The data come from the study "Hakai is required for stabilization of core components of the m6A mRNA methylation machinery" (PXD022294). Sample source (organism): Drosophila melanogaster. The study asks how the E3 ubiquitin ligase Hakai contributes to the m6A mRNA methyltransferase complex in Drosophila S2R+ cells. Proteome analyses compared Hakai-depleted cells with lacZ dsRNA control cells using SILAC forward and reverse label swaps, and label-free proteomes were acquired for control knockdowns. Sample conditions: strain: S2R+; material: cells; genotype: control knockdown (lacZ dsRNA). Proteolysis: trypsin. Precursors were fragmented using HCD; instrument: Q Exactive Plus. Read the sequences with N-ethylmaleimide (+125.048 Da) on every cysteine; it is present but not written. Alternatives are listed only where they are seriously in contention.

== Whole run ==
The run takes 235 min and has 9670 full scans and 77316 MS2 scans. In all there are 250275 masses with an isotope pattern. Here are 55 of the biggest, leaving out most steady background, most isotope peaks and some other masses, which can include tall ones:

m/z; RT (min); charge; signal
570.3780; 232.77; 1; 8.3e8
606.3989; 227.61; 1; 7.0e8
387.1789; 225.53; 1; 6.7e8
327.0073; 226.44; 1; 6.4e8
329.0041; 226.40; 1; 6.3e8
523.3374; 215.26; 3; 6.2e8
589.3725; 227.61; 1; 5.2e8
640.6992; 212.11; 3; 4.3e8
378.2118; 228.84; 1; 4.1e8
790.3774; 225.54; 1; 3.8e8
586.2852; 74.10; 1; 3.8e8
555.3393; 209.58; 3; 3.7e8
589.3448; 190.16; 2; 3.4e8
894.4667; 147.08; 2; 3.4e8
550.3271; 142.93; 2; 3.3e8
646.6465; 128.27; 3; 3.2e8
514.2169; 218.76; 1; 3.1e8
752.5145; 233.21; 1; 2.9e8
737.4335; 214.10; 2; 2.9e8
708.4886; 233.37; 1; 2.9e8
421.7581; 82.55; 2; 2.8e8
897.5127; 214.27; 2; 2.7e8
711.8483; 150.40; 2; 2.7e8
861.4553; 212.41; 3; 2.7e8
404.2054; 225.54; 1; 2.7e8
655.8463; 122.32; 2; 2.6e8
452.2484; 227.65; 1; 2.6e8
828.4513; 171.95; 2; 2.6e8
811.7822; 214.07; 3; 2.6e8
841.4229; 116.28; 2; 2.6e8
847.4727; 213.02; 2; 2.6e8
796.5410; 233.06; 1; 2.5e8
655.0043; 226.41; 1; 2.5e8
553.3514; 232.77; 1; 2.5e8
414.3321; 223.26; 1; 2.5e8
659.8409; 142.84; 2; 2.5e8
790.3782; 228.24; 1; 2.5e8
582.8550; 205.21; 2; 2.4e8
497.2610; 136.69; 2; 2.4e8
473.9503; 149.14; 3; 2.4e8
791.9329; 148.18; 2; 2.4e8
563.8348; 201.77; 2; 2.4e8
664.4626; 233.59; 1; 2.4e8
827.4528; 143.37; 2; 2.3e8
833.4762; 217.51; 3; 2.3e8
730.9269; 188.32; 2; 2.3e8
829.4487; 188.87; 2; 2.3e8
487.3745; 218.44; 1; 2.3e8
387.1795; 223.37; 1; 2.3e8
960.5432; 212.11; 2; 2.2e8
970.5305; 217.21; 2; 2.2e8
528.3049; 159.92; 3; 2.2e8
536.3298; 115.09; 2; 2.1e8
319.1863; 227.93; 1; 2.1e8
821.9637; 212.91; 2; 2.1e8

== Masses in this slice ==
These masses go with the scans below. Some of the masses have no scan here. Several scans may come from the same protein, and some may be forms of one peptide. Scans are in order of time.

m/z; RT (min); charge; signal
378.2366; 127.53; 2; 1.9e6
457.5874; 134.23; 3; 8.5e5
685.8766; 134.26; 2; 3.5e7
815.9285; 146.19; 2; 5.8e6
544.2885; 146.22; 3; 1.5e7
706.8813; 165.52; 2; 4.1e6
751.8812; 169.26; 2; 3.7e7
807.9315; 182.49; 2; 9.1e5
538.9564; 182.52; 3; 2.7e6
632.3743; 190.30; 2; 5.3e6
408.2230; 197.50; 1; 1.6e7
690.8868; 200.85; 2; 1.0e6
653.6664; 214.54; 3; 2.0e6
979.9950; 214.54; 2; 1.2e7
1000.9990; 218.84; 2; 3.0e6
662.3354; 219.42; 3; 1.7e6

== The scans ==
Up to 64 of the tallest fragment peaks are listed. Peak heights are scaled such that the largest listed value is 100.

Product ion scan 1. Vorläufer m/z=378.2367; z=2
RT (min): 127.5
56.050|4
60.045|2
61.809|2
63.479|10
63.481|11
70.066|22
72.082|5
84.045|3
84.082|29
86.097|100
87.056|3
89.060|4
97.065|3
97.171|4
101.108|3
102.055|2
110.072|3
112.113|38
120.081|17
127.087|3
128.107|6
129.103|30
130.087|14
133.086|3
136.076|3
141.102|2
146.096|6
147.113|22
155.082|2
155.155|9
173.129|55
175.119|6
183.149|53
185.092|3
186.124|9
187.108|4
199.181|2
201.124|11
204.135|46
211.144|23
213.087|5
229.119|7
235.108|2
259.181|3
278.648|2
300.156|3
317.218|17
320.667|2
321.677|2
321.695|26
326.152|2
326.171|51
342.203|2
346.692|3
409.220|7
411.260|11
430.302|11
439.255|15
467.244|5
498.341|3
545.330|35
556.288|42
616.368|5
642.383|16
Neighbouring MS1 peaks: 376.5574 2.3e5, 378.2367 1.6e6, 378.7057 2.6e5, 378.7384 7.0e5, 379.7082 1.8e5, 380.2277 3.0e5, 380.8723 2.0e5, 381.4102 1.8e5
Interpreted peaks: immonium K-NH3 at 84.082, immonium L/I at 86.097, immonium K at 101.108, a1 at 112.113, y1-H2O at 129.103, y1-NH3 at 130.087, y1 at 147.113, a2 at 183.149, y2-H2O at 186.124, y2-NH3 at 187.108, int DL-CO at 201.124, y2 at 204.135, b2 at 211.144, int DL at 229.119, int ADL at 300.156, y3 at 317.218, b3 at 326.171, int DLL at 342.203, a4 at 411.260, y4 at 430.302, b4 at 439.255, y5 at 545.330, y6 at 616.368
Peptide call: [Delta:H(2)C(2)]-LADLLGK
Match confidence: 0.85

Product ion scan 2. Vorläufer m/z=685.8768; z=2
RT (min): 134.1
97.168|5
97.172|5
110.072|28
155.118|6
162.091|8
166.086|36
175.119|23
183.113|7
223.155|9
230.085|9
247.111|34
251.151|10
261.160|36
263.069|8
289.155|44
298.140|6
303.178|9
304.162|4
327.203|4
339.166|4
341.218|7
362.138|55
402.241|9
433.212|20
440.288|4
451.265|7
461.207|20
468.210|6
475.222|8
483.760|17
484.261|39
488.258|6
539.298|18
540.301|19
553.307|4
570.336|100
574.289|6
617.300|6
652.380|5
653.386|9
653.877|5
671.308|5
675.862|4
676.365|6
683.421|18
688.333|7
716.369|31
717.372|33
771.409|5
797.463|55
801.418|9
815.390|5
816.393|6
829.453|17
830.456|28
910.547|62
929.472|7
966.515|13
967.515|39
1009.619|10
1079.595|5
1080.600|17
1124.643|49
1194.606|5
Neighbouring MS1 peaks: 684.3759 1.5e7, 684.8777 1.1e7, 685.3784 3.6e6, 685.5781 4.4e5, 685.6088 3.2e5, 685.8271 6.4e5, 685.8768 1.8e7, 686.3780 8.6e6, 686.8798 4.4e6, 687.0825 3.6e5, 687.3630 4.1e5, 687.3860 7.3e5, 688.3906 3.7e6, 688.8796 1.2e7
Interpreted peaks: y1 at 175.119, b2-CH4SO at 183.113, b2 at 247.111, int M[Oxidation]D at 263.069, b3-CH4SO at 298.140, y2 at 303.178, int VLN at 327.203, int LNI at 341.218, b3 at 362.138, a4 at 433.212, int VLNI at 440.288, b4 at 461.207, int M[Oxidation]DVL at 475.222, y5-NH3 at 553.307, y5 at 570.336, b5 at 574.289, precursor-CH4SO²⁺ at 653.877, b6-NH3 at 671.308, y6 at 683.421, b6 at 688.333, y7 at 797.463, b7 at 801.418, y8 at 910.547, y9 at 1009.619, y10 at 1124.643
Peptide call: VM[Oxidation]DVLNIPAVQR
Match confidence: 0.99

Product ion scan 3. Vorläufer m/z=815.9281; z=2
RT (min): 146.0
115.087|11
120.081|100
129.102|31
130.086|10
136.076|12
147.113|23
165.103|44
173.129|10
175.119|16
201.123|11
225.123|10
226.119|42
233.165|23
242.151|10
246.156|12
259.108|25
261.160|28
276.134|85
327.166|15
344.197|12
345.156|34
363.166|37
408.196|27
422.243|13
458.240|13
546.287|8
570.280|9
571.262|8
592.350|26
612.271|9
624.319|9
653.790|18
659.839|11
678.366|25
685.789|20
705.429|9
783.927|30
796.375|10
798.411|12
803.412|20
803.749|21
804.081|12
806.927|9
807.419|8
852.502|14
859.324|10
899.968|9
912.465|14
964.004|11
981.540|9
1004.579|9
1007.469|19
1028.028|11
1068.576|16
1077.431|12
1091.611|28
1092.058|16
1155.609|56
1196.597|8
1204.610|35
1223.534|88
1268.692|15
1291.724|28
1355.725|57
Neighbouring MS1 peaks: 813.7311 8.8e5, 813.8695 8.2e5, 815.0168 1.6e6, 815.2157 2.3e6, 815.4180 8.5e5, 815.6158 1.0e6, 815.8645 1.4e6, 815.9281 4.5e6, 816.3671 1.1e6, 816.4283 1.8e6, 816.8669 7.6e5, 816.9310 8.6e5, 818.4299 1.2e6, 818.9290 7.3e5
Interpreted peaks: immonium F at 120.081, y1-H2O at 129.102, y1-NH3 at 130.086, y1 at 147.113, int SI-CO at 173.129, int SI at 201.123, int FL-CO at 233.165, b2-NH3 at 259.108, int FL at 261.160, b2 at 276.134, b3-H2O at 345.156, b3 at 363.166, y3 at 422.243, b4-H2O at 458.240, y5 at 592.350, y12²⁺ at 678.366, y6 at 705.429, precursor-CH4SO²⁺ at 783.927, precursor-H2O²⁺ at 806.927, precursor-NH3²⁺ at 807.419, y7 at 852.502, y8 at 981.540, y9-CH4SO at 1004.579, y9 at 1068.576, y10-CH4SO at 1091.611, y10 at 1155.609, y11 at 1268.692, y12-CH4SO at 1291.724, y12 at 1355.725
Peptide call: FQSISSEFLGLM[Oxidation]KK
Match confidence: 0.99

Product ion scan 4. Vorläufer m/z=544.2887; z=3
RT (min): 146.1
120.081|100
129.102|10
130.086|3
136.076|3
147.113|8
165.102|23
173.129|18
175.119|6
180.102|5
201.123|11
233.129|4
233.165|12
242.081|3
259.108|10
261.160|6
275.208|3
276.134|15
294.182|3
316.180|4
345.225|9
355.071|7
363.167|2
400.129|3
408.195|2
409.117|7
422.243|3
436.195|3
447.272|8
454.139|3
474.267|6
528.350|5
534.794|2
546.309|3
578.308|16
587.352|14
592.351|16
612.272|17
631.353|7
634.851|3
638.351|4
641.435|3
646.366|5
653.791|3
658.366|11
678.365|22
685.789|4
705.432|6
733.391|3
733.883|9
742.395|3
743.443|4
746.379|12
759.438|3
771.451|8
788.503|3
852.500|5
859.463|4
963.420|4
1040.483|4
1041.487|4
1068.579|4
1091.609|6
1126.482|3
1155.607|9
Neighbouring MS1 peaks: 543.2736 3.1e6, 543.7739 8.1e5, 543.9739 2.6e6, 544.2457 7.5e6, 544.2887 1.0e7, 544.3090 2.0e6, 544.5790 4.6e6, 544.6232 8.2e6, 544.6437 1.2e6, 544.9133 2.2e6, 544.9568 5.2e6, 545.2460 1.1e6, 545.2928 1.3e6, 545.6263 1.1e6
The same neutral mass as scan 3, at another charge and at about the same time. The peaks in common include that scan's y1, y3, y5, y6, y7, y9, y10 and y12²⁺.
Interpreted peaks: immonium F at 120.081, y1-H2O at 129.102, y1-NH3 at 130.086, y1 at 147.113, int SI-CO at 173.129, int SI at 201.123, int FL-CO at 233.165, b2-NH3 at 259.108, int FL at 261.160, y2 at 275.208, b2 at 276.134, b3 at 363.167, y3 at 422.243, y5-CH4SO at 528.350, y9²⁺ at 534.794, y10-CH4SO²⁺ at 546.309, y10²⁺ at 578.308, y5 at 592.351, y11²⁺ at 634.851, y6-CH4SO at 641.435, y12-CH4SO²⁺ at 646.366, y12²⁺ at 678.365, y6 at 705.432, y13-H2O²⁺ at 733.391, y13²⁺ at 742.395, y7-CH4SO at 788.503, y7 at 852.500, y9 at 1068.579, y10-CH4SO at 1091.609, y10 at 1155.607
Peptide call: FQSISSEFLGLM[Oxidation]KK
Match confidence: 0.99

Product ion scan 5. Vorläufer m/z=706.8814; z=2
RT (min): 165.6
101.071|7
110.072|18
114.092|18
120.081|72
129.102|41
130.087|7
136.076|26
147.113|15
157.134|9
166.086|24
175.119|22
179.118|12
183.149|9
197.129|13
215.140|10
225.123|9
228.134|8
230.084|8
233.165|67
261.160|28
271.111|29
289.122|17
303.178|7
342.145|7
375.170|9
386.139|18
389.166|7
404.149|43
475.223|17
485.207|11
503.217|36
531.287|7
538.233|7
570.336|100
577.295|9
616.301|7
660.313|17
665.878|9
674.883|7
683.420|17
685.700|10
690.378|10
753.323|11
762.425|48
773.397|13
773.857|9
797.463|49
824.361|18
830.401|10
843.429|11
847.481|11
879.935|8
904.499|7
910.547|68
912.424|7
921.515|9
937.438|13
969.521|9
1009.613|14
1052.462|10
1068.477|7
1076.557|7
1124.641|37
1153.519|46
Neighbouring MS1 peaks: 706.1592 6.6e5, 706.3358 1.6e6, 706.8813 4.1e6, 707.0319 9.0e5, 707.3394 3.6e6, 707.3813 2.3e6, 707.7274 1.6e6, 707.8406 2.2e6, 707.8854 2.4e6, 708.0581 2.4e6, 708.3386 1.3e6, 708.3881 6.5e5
Against scan 2, this peptide measures about 42.01 Da heavier. Recurring here: that scan's y1, y2, y5, y6, y7, y8, y9 and y10. Shifted by that mass: scan 2's b2 to 289.122, b3 to 404.149, b4 to 503.217, b5 to 616.301, b7 to 843.429.
Interpreted peaks: immonium Q at 101.071, a1 at 114.092, y1 at 175.119, b2-CH4SO at 225.123, int LN at 228.134, b2-H2O at 271.111, b2 at 289.122, y2 at 303.178, b3-H2O at 386.139, b3 at 404.149, a4 at 475.223, b4-H2O at 485.207, b4 at 503.217, y5 at 570.336, b5 at 616.301, precursor-CH4SO²⁺ at 674.883, y6 at 683.420, y7 at 797.463, b7 at 843.429, y8 at 910.547, y9 at 1009.613, y10 at 1124.641
Peptide call: [Acetyl]-VM[Oxidation]DVLNIPAVQR
Match confidence: 0.80

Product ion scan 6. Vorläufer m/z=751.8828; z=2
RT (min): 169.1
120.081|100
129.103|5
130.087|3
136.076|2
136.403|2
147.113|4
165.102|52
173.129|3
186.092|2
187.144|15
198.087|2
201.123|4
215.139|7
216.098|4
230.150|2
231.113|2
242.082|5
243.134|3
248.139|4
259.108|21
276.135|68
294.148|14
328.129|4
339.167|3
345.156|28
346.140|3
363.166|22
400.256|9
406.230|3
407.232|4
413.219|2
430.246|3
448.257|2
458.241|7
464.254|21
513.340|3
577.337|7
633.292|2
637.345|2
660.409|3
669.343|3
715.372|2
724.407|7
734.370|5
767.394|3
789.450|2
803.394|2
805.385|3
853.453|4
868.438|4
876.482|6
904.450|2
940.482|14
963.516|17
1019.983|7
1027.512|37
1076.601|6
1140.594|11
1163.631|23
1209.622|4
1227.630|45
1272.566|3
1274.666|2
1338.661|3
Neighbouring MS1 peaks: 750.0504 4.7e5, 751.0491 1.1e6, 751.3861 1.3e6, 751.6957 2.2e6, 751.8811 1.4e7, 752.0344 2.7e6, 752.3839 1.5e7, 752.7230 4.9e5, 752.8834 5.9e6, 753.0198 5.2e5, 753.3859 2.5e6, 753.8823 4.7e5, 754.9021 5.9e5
Compared with scan 3, the neutral mass is about 128.09 Da lighter. The peaks in common include scan 3's b2, b3 and y1. Moved by the same mass: that scan's y3 to 294.148 (y2 here), y5 to 464.254 (y4 here), y6 to 577.337 (y5 here), y7 to 724.407 (y6 here), y8 to 853.453 (y7 here).
Interpreted peaks: immonium F at 120.081, y1-H2O at 129.103, y1-NH3 at 130.087, y1 at 147.113, int SI-CO at 173.129, int QS-H2O at 198.087, int SI at 201.123, int QS at 216.098, y2-CH4SO at 230.150, a2 at 248.139, b2-NH3 at 259.108, b2 at 276.135, y2 at 294.148, b3-H2O at 345.156, b3-NH3 at 346.140, b3 at 363.166, y4-CH4SO at 400.256, y3 at 407.232, b4-H2O at 458.241, y4 at 464.254, y5-CH4SO at 513.340, y5 at 577.337, b6-NH3 at 633.292, y6-CH4SO at 660.409, y12-H2O²⁺ at 669.343, y6 at 724.407, y7-CH4SO at 789.450, y7 at 853.453, y8-CH4SO at 876.482, y8 at 940.482, y9-CH4SO at 963.516, y9 at 1027.512, y10-CH4SO at 1076.601, y10 at 1140.594, y11-CH4SO at 1163.631, b11 at 1209.622, y11 at 1227.630
Peptide call: FQSISSEFLGLM[Oxidation]K
Match confidence: 0.99

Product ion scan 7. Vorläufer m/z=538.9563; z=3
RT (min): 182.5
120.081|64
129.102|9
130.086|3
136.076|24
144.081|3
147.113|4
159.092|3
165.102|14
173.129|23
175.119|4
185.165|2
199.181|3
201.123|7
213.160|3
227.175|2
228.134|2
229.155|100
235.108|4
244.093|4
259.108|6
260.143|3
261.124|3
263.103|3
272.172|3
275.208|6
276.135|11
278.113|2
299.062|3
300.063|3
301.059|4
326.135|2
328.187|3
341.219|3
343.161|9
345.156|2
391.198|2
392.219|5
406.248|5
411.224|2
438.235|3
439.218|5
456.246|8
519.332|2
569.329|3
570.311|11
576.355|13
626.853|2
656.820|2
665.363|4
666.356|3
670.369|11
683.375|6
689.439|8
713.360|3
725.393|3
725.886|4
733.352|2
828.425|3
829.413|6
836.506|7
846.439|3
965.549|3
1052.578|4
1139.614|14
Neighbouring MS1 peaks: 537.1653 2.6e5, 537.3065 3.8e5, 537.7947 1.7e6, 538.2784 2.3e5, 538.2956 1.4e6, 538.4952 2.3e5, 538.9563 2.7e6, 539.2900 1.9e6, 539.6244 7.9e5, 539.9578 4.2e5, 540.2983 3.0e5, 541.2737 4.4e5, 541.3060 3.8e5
Against scan 3, the neutral mass is about 15.99 Da lighter. Shared peaks include that scan's b2 and y1. Shifted by that mass: scan 3's y3 to 406.248, y5 to 576.355, y6 to 689.439, y7 to 836.506, y8 to 965.549.
Interpreted peaks: immonium F at 120.081, y1-H2O at 129.102, y1-NH3 at 130.086, y1 at 147.113, b2-NH3 at 259.108, y2 at 275.208, b2 at 276.135, b3-H2O at 345.156, y3 at 406.248, y4 at 519.332, y10²⁺ at 570.311, y5 at 576.355, y11²⁺ at 626.853, y12²⁺ at 670.369, y6 at 689.439, y13-H2O²⁺ at 725.393, y7 at 836.506, y8 at 965.549, y9 at 1052.578, y10 at 1139.614
Peptide call: FQSISSEFLGLMKK
Match confidence: 0.99
Another precursor seems to contribute: QDVLINYPL (2+, m/z 537.79): y2 at 229.155, b2 at 244.093, b3 at 343.161, y3 at 392.219, b4 at 456.246, b5 at 569.329, b6 at 683.375, b7 at 846.439

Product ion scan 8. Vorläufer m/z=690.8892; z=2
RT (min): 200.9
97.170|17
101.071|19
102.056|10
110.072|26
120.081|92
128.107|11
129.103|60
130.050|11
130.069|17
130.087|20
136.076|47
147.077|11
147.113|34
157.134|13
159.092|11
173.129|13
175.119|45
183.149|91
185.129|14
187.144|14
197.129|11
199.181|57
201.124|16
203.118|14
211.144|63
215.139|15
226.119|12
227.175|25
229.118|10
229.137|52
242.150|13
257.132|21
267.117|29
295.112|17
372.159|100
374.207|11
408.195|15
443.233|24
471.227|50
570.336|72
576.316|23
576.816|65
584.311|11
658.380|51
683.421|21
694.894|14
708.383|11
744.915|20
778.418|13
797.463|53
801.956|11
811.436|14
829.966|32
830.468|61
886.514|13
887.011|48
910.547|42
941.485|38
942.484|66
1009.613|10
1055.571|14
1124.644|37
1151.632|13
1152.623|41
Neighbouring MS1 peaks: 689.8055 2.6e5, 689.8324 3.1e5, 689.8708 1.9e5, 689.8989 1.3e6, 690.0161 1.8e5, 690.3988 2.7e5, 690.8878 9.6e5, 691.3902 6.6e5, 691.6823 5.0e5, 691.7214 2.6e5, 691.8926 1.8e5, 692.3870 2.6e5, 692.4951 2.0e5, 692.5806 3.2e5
Compared with scan 2, this peptide measures about 10.02 Da heavier. The peaks in common include that scan's y1, y5, y6, y7, y8, y9 and y10. Moved by the same mass: that scan's b2 to 257.132, b3 to 372.159, b4 to 471.227, b5 to 584.311, b7 to 811.436.
Interpreted peaks: immonium Q at 101.071, y1 at 175.119, a2 at 229.137, b2 at 257.132, b3 at 372.159, a4 at 443.233, b4 at 471.227, y5 at 570.336, b5 at 584.311, y6 at 683.421, y7 at 797.463, b7 at 811.436, y8 at 910.547, y9 at 1009.613, y10 at 1124.644
Peptide call: [Delta:H(2)C(2)]-VMDVLNIPAVQR
Match confidence: 0.85

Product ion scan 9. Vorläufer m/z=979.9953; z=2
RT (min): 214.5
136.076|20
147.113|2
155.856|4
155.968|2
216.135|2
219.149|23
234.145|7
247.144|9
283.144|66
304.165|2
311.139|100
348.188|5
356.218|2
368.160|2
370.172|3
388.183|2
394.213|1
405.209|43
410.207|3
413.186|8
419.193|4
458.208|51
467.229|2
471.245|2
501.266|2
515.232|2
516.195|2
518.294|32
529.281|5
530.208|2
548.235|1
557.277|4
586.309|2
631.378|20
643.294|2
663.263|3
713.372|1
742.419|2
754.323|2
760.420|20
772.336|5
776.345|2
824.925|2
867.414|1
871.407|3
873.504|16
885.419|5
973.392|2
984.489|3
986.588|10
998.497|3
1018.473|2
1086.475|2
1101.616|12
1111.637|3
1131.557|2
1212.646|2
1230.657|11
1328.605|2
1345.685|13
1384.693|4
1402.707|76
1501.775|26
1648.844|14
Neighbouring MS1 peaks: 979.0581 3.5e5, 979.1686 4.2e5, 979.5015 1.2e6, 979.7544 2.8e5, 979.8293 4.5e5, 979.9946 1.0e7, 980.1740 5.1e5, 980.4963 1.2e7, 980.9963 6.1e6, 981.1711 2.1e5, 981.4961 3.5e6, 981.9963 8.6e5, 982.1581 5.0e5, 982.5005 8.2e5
Interpreted peaks: immonium Y at 136.076, y1 at 147.113, y2-H2O at 216.135, int FV-CO at 219.149, y2 at 234.145, int FV at 247.144, a2 at 283.144, int FVG at 304.165, b2 at 311.139, y3 at 348.188, int LLE at 356.218, y4-NH3 at 388.183, y4 at 405.209, int YFV at 410.207, int FVGD at 419.193, b3 at 458.208, int YFVG at 467.229, int EDLL at 471.245, y5-NH3 at 501.266, y5 at 518.294, a4 at 529.281, b4 at 557.277, y6 at 631.378, y7 at 760.420, y15²⁺ at 824.925, y8 at 873.504, b8 at 973.392, y9 at 986.588, b9 at 1086.475, y10 at 1101.616, y11-H2O at 1212.646, y11 at 1230.657, b11 at 1328.605, y12 at 1345.685, y13-H2O at 1384.693, y13 at 1402.707, y14 at 1501.775, y15 at 1648.844
Peptide call: FYFVGDEDLLEIIGNSK
Match confidence: 0.99

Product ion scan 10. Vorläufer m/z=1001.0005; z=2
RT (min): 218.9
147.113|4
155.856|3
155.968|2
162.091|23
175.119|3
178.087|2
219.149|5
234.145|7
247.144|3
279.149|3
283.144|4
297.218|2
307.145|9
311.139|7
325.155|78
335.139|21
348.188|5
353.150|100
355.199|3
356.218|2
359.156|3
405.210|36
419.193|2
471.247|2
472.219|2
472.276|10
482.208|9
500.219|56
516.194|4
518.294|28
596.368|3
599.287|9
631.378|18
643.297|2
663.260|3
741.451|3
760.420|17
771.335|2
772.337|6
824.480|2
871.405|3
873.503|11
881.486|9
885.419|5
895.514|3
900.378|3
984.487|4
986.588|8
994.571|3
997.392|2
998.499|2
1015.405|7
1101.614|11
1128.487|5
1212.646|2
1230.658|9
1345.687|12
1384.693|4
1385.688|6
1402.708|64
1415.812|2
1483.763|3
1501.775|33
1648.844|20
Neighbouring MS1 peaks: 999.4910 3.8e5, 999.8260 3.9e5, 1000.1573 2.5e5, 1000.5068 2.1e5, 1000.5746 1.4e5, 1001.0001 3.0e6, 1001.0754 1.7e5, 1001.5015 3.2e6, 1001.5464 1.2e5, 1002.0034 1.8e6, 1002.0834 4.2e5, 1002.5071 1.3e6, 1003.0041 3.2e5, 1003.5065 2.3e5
Compared with scan 9, the neutral mass is about 42.01 Da heavier. The peaks in common include scan 9's y8, y9, y10, y11, y12, y13, y14 and y15. Moved by the same mass: scan 9's b2 to 353.150, b3 to 500.219, b4 to 599.287, b8 to 1015.405, b9 to 1128.487.
Interpreted peaks: y1 at 147.113, a1 at 162.091, int FV-CO at 219.149, y2 at 234.145, int FV at 247.144, int YF-CO at 283.144, int YF at 311.139, a2 at 325.155, b2-H2O at 335.139, y3 at 348.188, b2 at 353.150, int LLE at 356.218, y4 at 405.210, int FVGD at 419.193, int EDLL at 471.247, a3 at 472.219, b3-H2O at 482.208, b3 at 500.219, y5 at 518.294, b4 at 599.287, y6 at 631.378, y7 at 760.420, b6 at 771.335, y8 at 873.503, b7 at 900.378, y9 at 986.588, b8-H2O at 997.392, b8 at 1015.405, y10 at 1101.614, b9 at 1128.487, y11-H2O at 1212.646, y11 at 1230.658, y12 at 1345.687, y13-H2O at 1384.693, y13-NH3 at 1385.688, y13 at 1402.708, y14-H2O at 1483.763, y14 at 1501.775, y15 at 1648.844
Peptide call: [Acetyl]-FYFVGDEDLLEIIGNSK
Match confidence: 0.65

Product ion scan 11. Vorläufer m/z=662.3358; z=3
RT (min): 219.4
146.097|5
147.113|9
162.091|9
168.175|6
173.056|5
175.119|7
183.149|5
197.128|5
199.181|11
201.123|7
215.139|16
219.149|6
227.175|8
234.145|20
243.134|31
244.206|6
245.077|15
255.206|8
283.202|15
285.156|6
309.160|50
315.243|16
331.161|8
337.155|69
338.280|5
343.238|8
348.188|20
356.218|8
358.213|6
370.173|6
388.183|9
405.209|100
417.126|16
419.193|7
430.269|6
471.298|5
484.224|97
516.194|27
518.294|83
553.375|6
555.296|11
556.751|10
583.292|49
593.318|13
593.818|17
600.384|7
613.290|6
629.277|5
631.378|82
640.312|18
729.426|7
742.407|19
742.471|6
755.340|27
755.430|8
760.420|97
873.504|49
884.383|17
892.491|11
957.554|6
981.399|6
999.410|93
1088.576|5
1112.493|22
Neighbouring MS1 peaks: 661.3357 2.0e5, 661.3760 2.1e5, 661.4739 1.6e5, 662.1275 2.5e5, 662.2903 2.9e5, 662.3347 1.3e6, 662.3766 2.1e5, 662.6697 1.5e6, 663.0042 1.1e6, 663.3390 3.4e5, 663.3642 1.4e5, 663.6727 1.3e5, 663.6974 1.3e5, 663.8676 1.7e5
Against scan 9, this peptide measures about 26.01 Da heavier. The peaks in common include scan 9's y1, y2, y3, y4, y5, y6, y7 and y8. Moved by the same mass: scan 9's b2 to 337.155, b3 to 484.224, b4 to 583.292, b8 to 999.410, b9 to 1112.493.
Interpreted peaks: a1 at 146.097, y1 at 147.113, int GD at 173.056, int LL-CO at 199.181, int LE-CO at 215.139, int LL at 227.175, y2 at 234.145, int LE at 243.134, int DE at 245.077, int IGN at 285.156, a2 at 309.160, y3-NH3 at 331.161, b2 at 337.155, y3 at 348.188, int LLE at 356.218, y4-NH3 at 388.183, y4 at 405.209, int GDED at 417.126, int FVGD at 419.193, b3 at 484.224, y5 at 518.294, a4 at 555.296, b4 at 583.292, y6 at 631.378, b5 at 640.312, y7-H2O at 742.407, b6 at 755.340, y7 at 760.420, y8 at 873.504, b7 at 884.383, b8-H2O at 981.399, b8 at 999.410, b9 at 1112.493
Peptide call: [Delta:H(2)C(2)]-FYFVGDEDLLEIIGNSK
Match confidence: 0.85

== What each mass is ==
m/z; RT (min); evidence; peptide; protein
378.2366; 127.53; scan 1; [Delta:H(2)C(2)]-LADLLGK; Dhc64C
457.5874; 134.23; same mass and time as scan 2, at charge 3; VM[Oxidation]DVLNIPAVQR; Dhc64C
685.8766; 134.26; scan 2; VM[Oxidation]DVLNIPAVQR; Dhc64C
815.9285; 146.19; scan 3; FQSISSEFLGLM[Oxidation]KK; Dhc64C
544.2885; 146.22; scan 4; FQSISSEFLGLM[Oxidation]KK; Dhc64C
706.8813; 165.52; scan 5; [Acetyl]-VM[Oxidation]DVLNIPAVQR (uncertain); Dhc64C, if the peptide is right
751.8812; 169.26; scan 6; FQSISSEFLGLM[Oxidation]K; Dhc64C
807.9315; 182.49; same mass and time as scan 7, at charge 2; FQSISSEFLGLMKK; Dhc64C
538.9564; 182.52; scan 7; FQSISSEFLGLMKK; Dhc64C
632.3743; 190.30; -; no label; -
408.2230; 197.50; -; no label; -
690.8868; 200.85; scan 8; [Delta:H(2)C(2)]-VMDVLNIPAVQR; Dhc64C
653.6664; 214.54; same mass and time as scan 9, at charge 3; FYFVGDEDLLEIIGNSK; Dhc64C
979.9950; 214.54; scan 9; FYFVGDEDLLEIIGNSK; Dhc64C
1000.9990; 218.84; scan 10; [Acetyl]-FYFVGDEDLLEIIGNSK (uncertain); Dhc64C, if the peptide is right
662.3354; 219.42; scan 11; [Delta:H(2)C(2)]-FYFVGDEDLLEIIGNSK; Dhc64C

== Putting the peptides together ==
- Scans 1, 2, 3, 4, 6, 7, 8, 9 and 11: 5 peptides of Dynein heavy chain, cytoplasmic (Dhc64C, P37276). These scans cover residues 1558-1571, 1578-1589, 1594-1600 and 1619-1635 of its 4639 residues. Scans 5 and 10 may belong here too.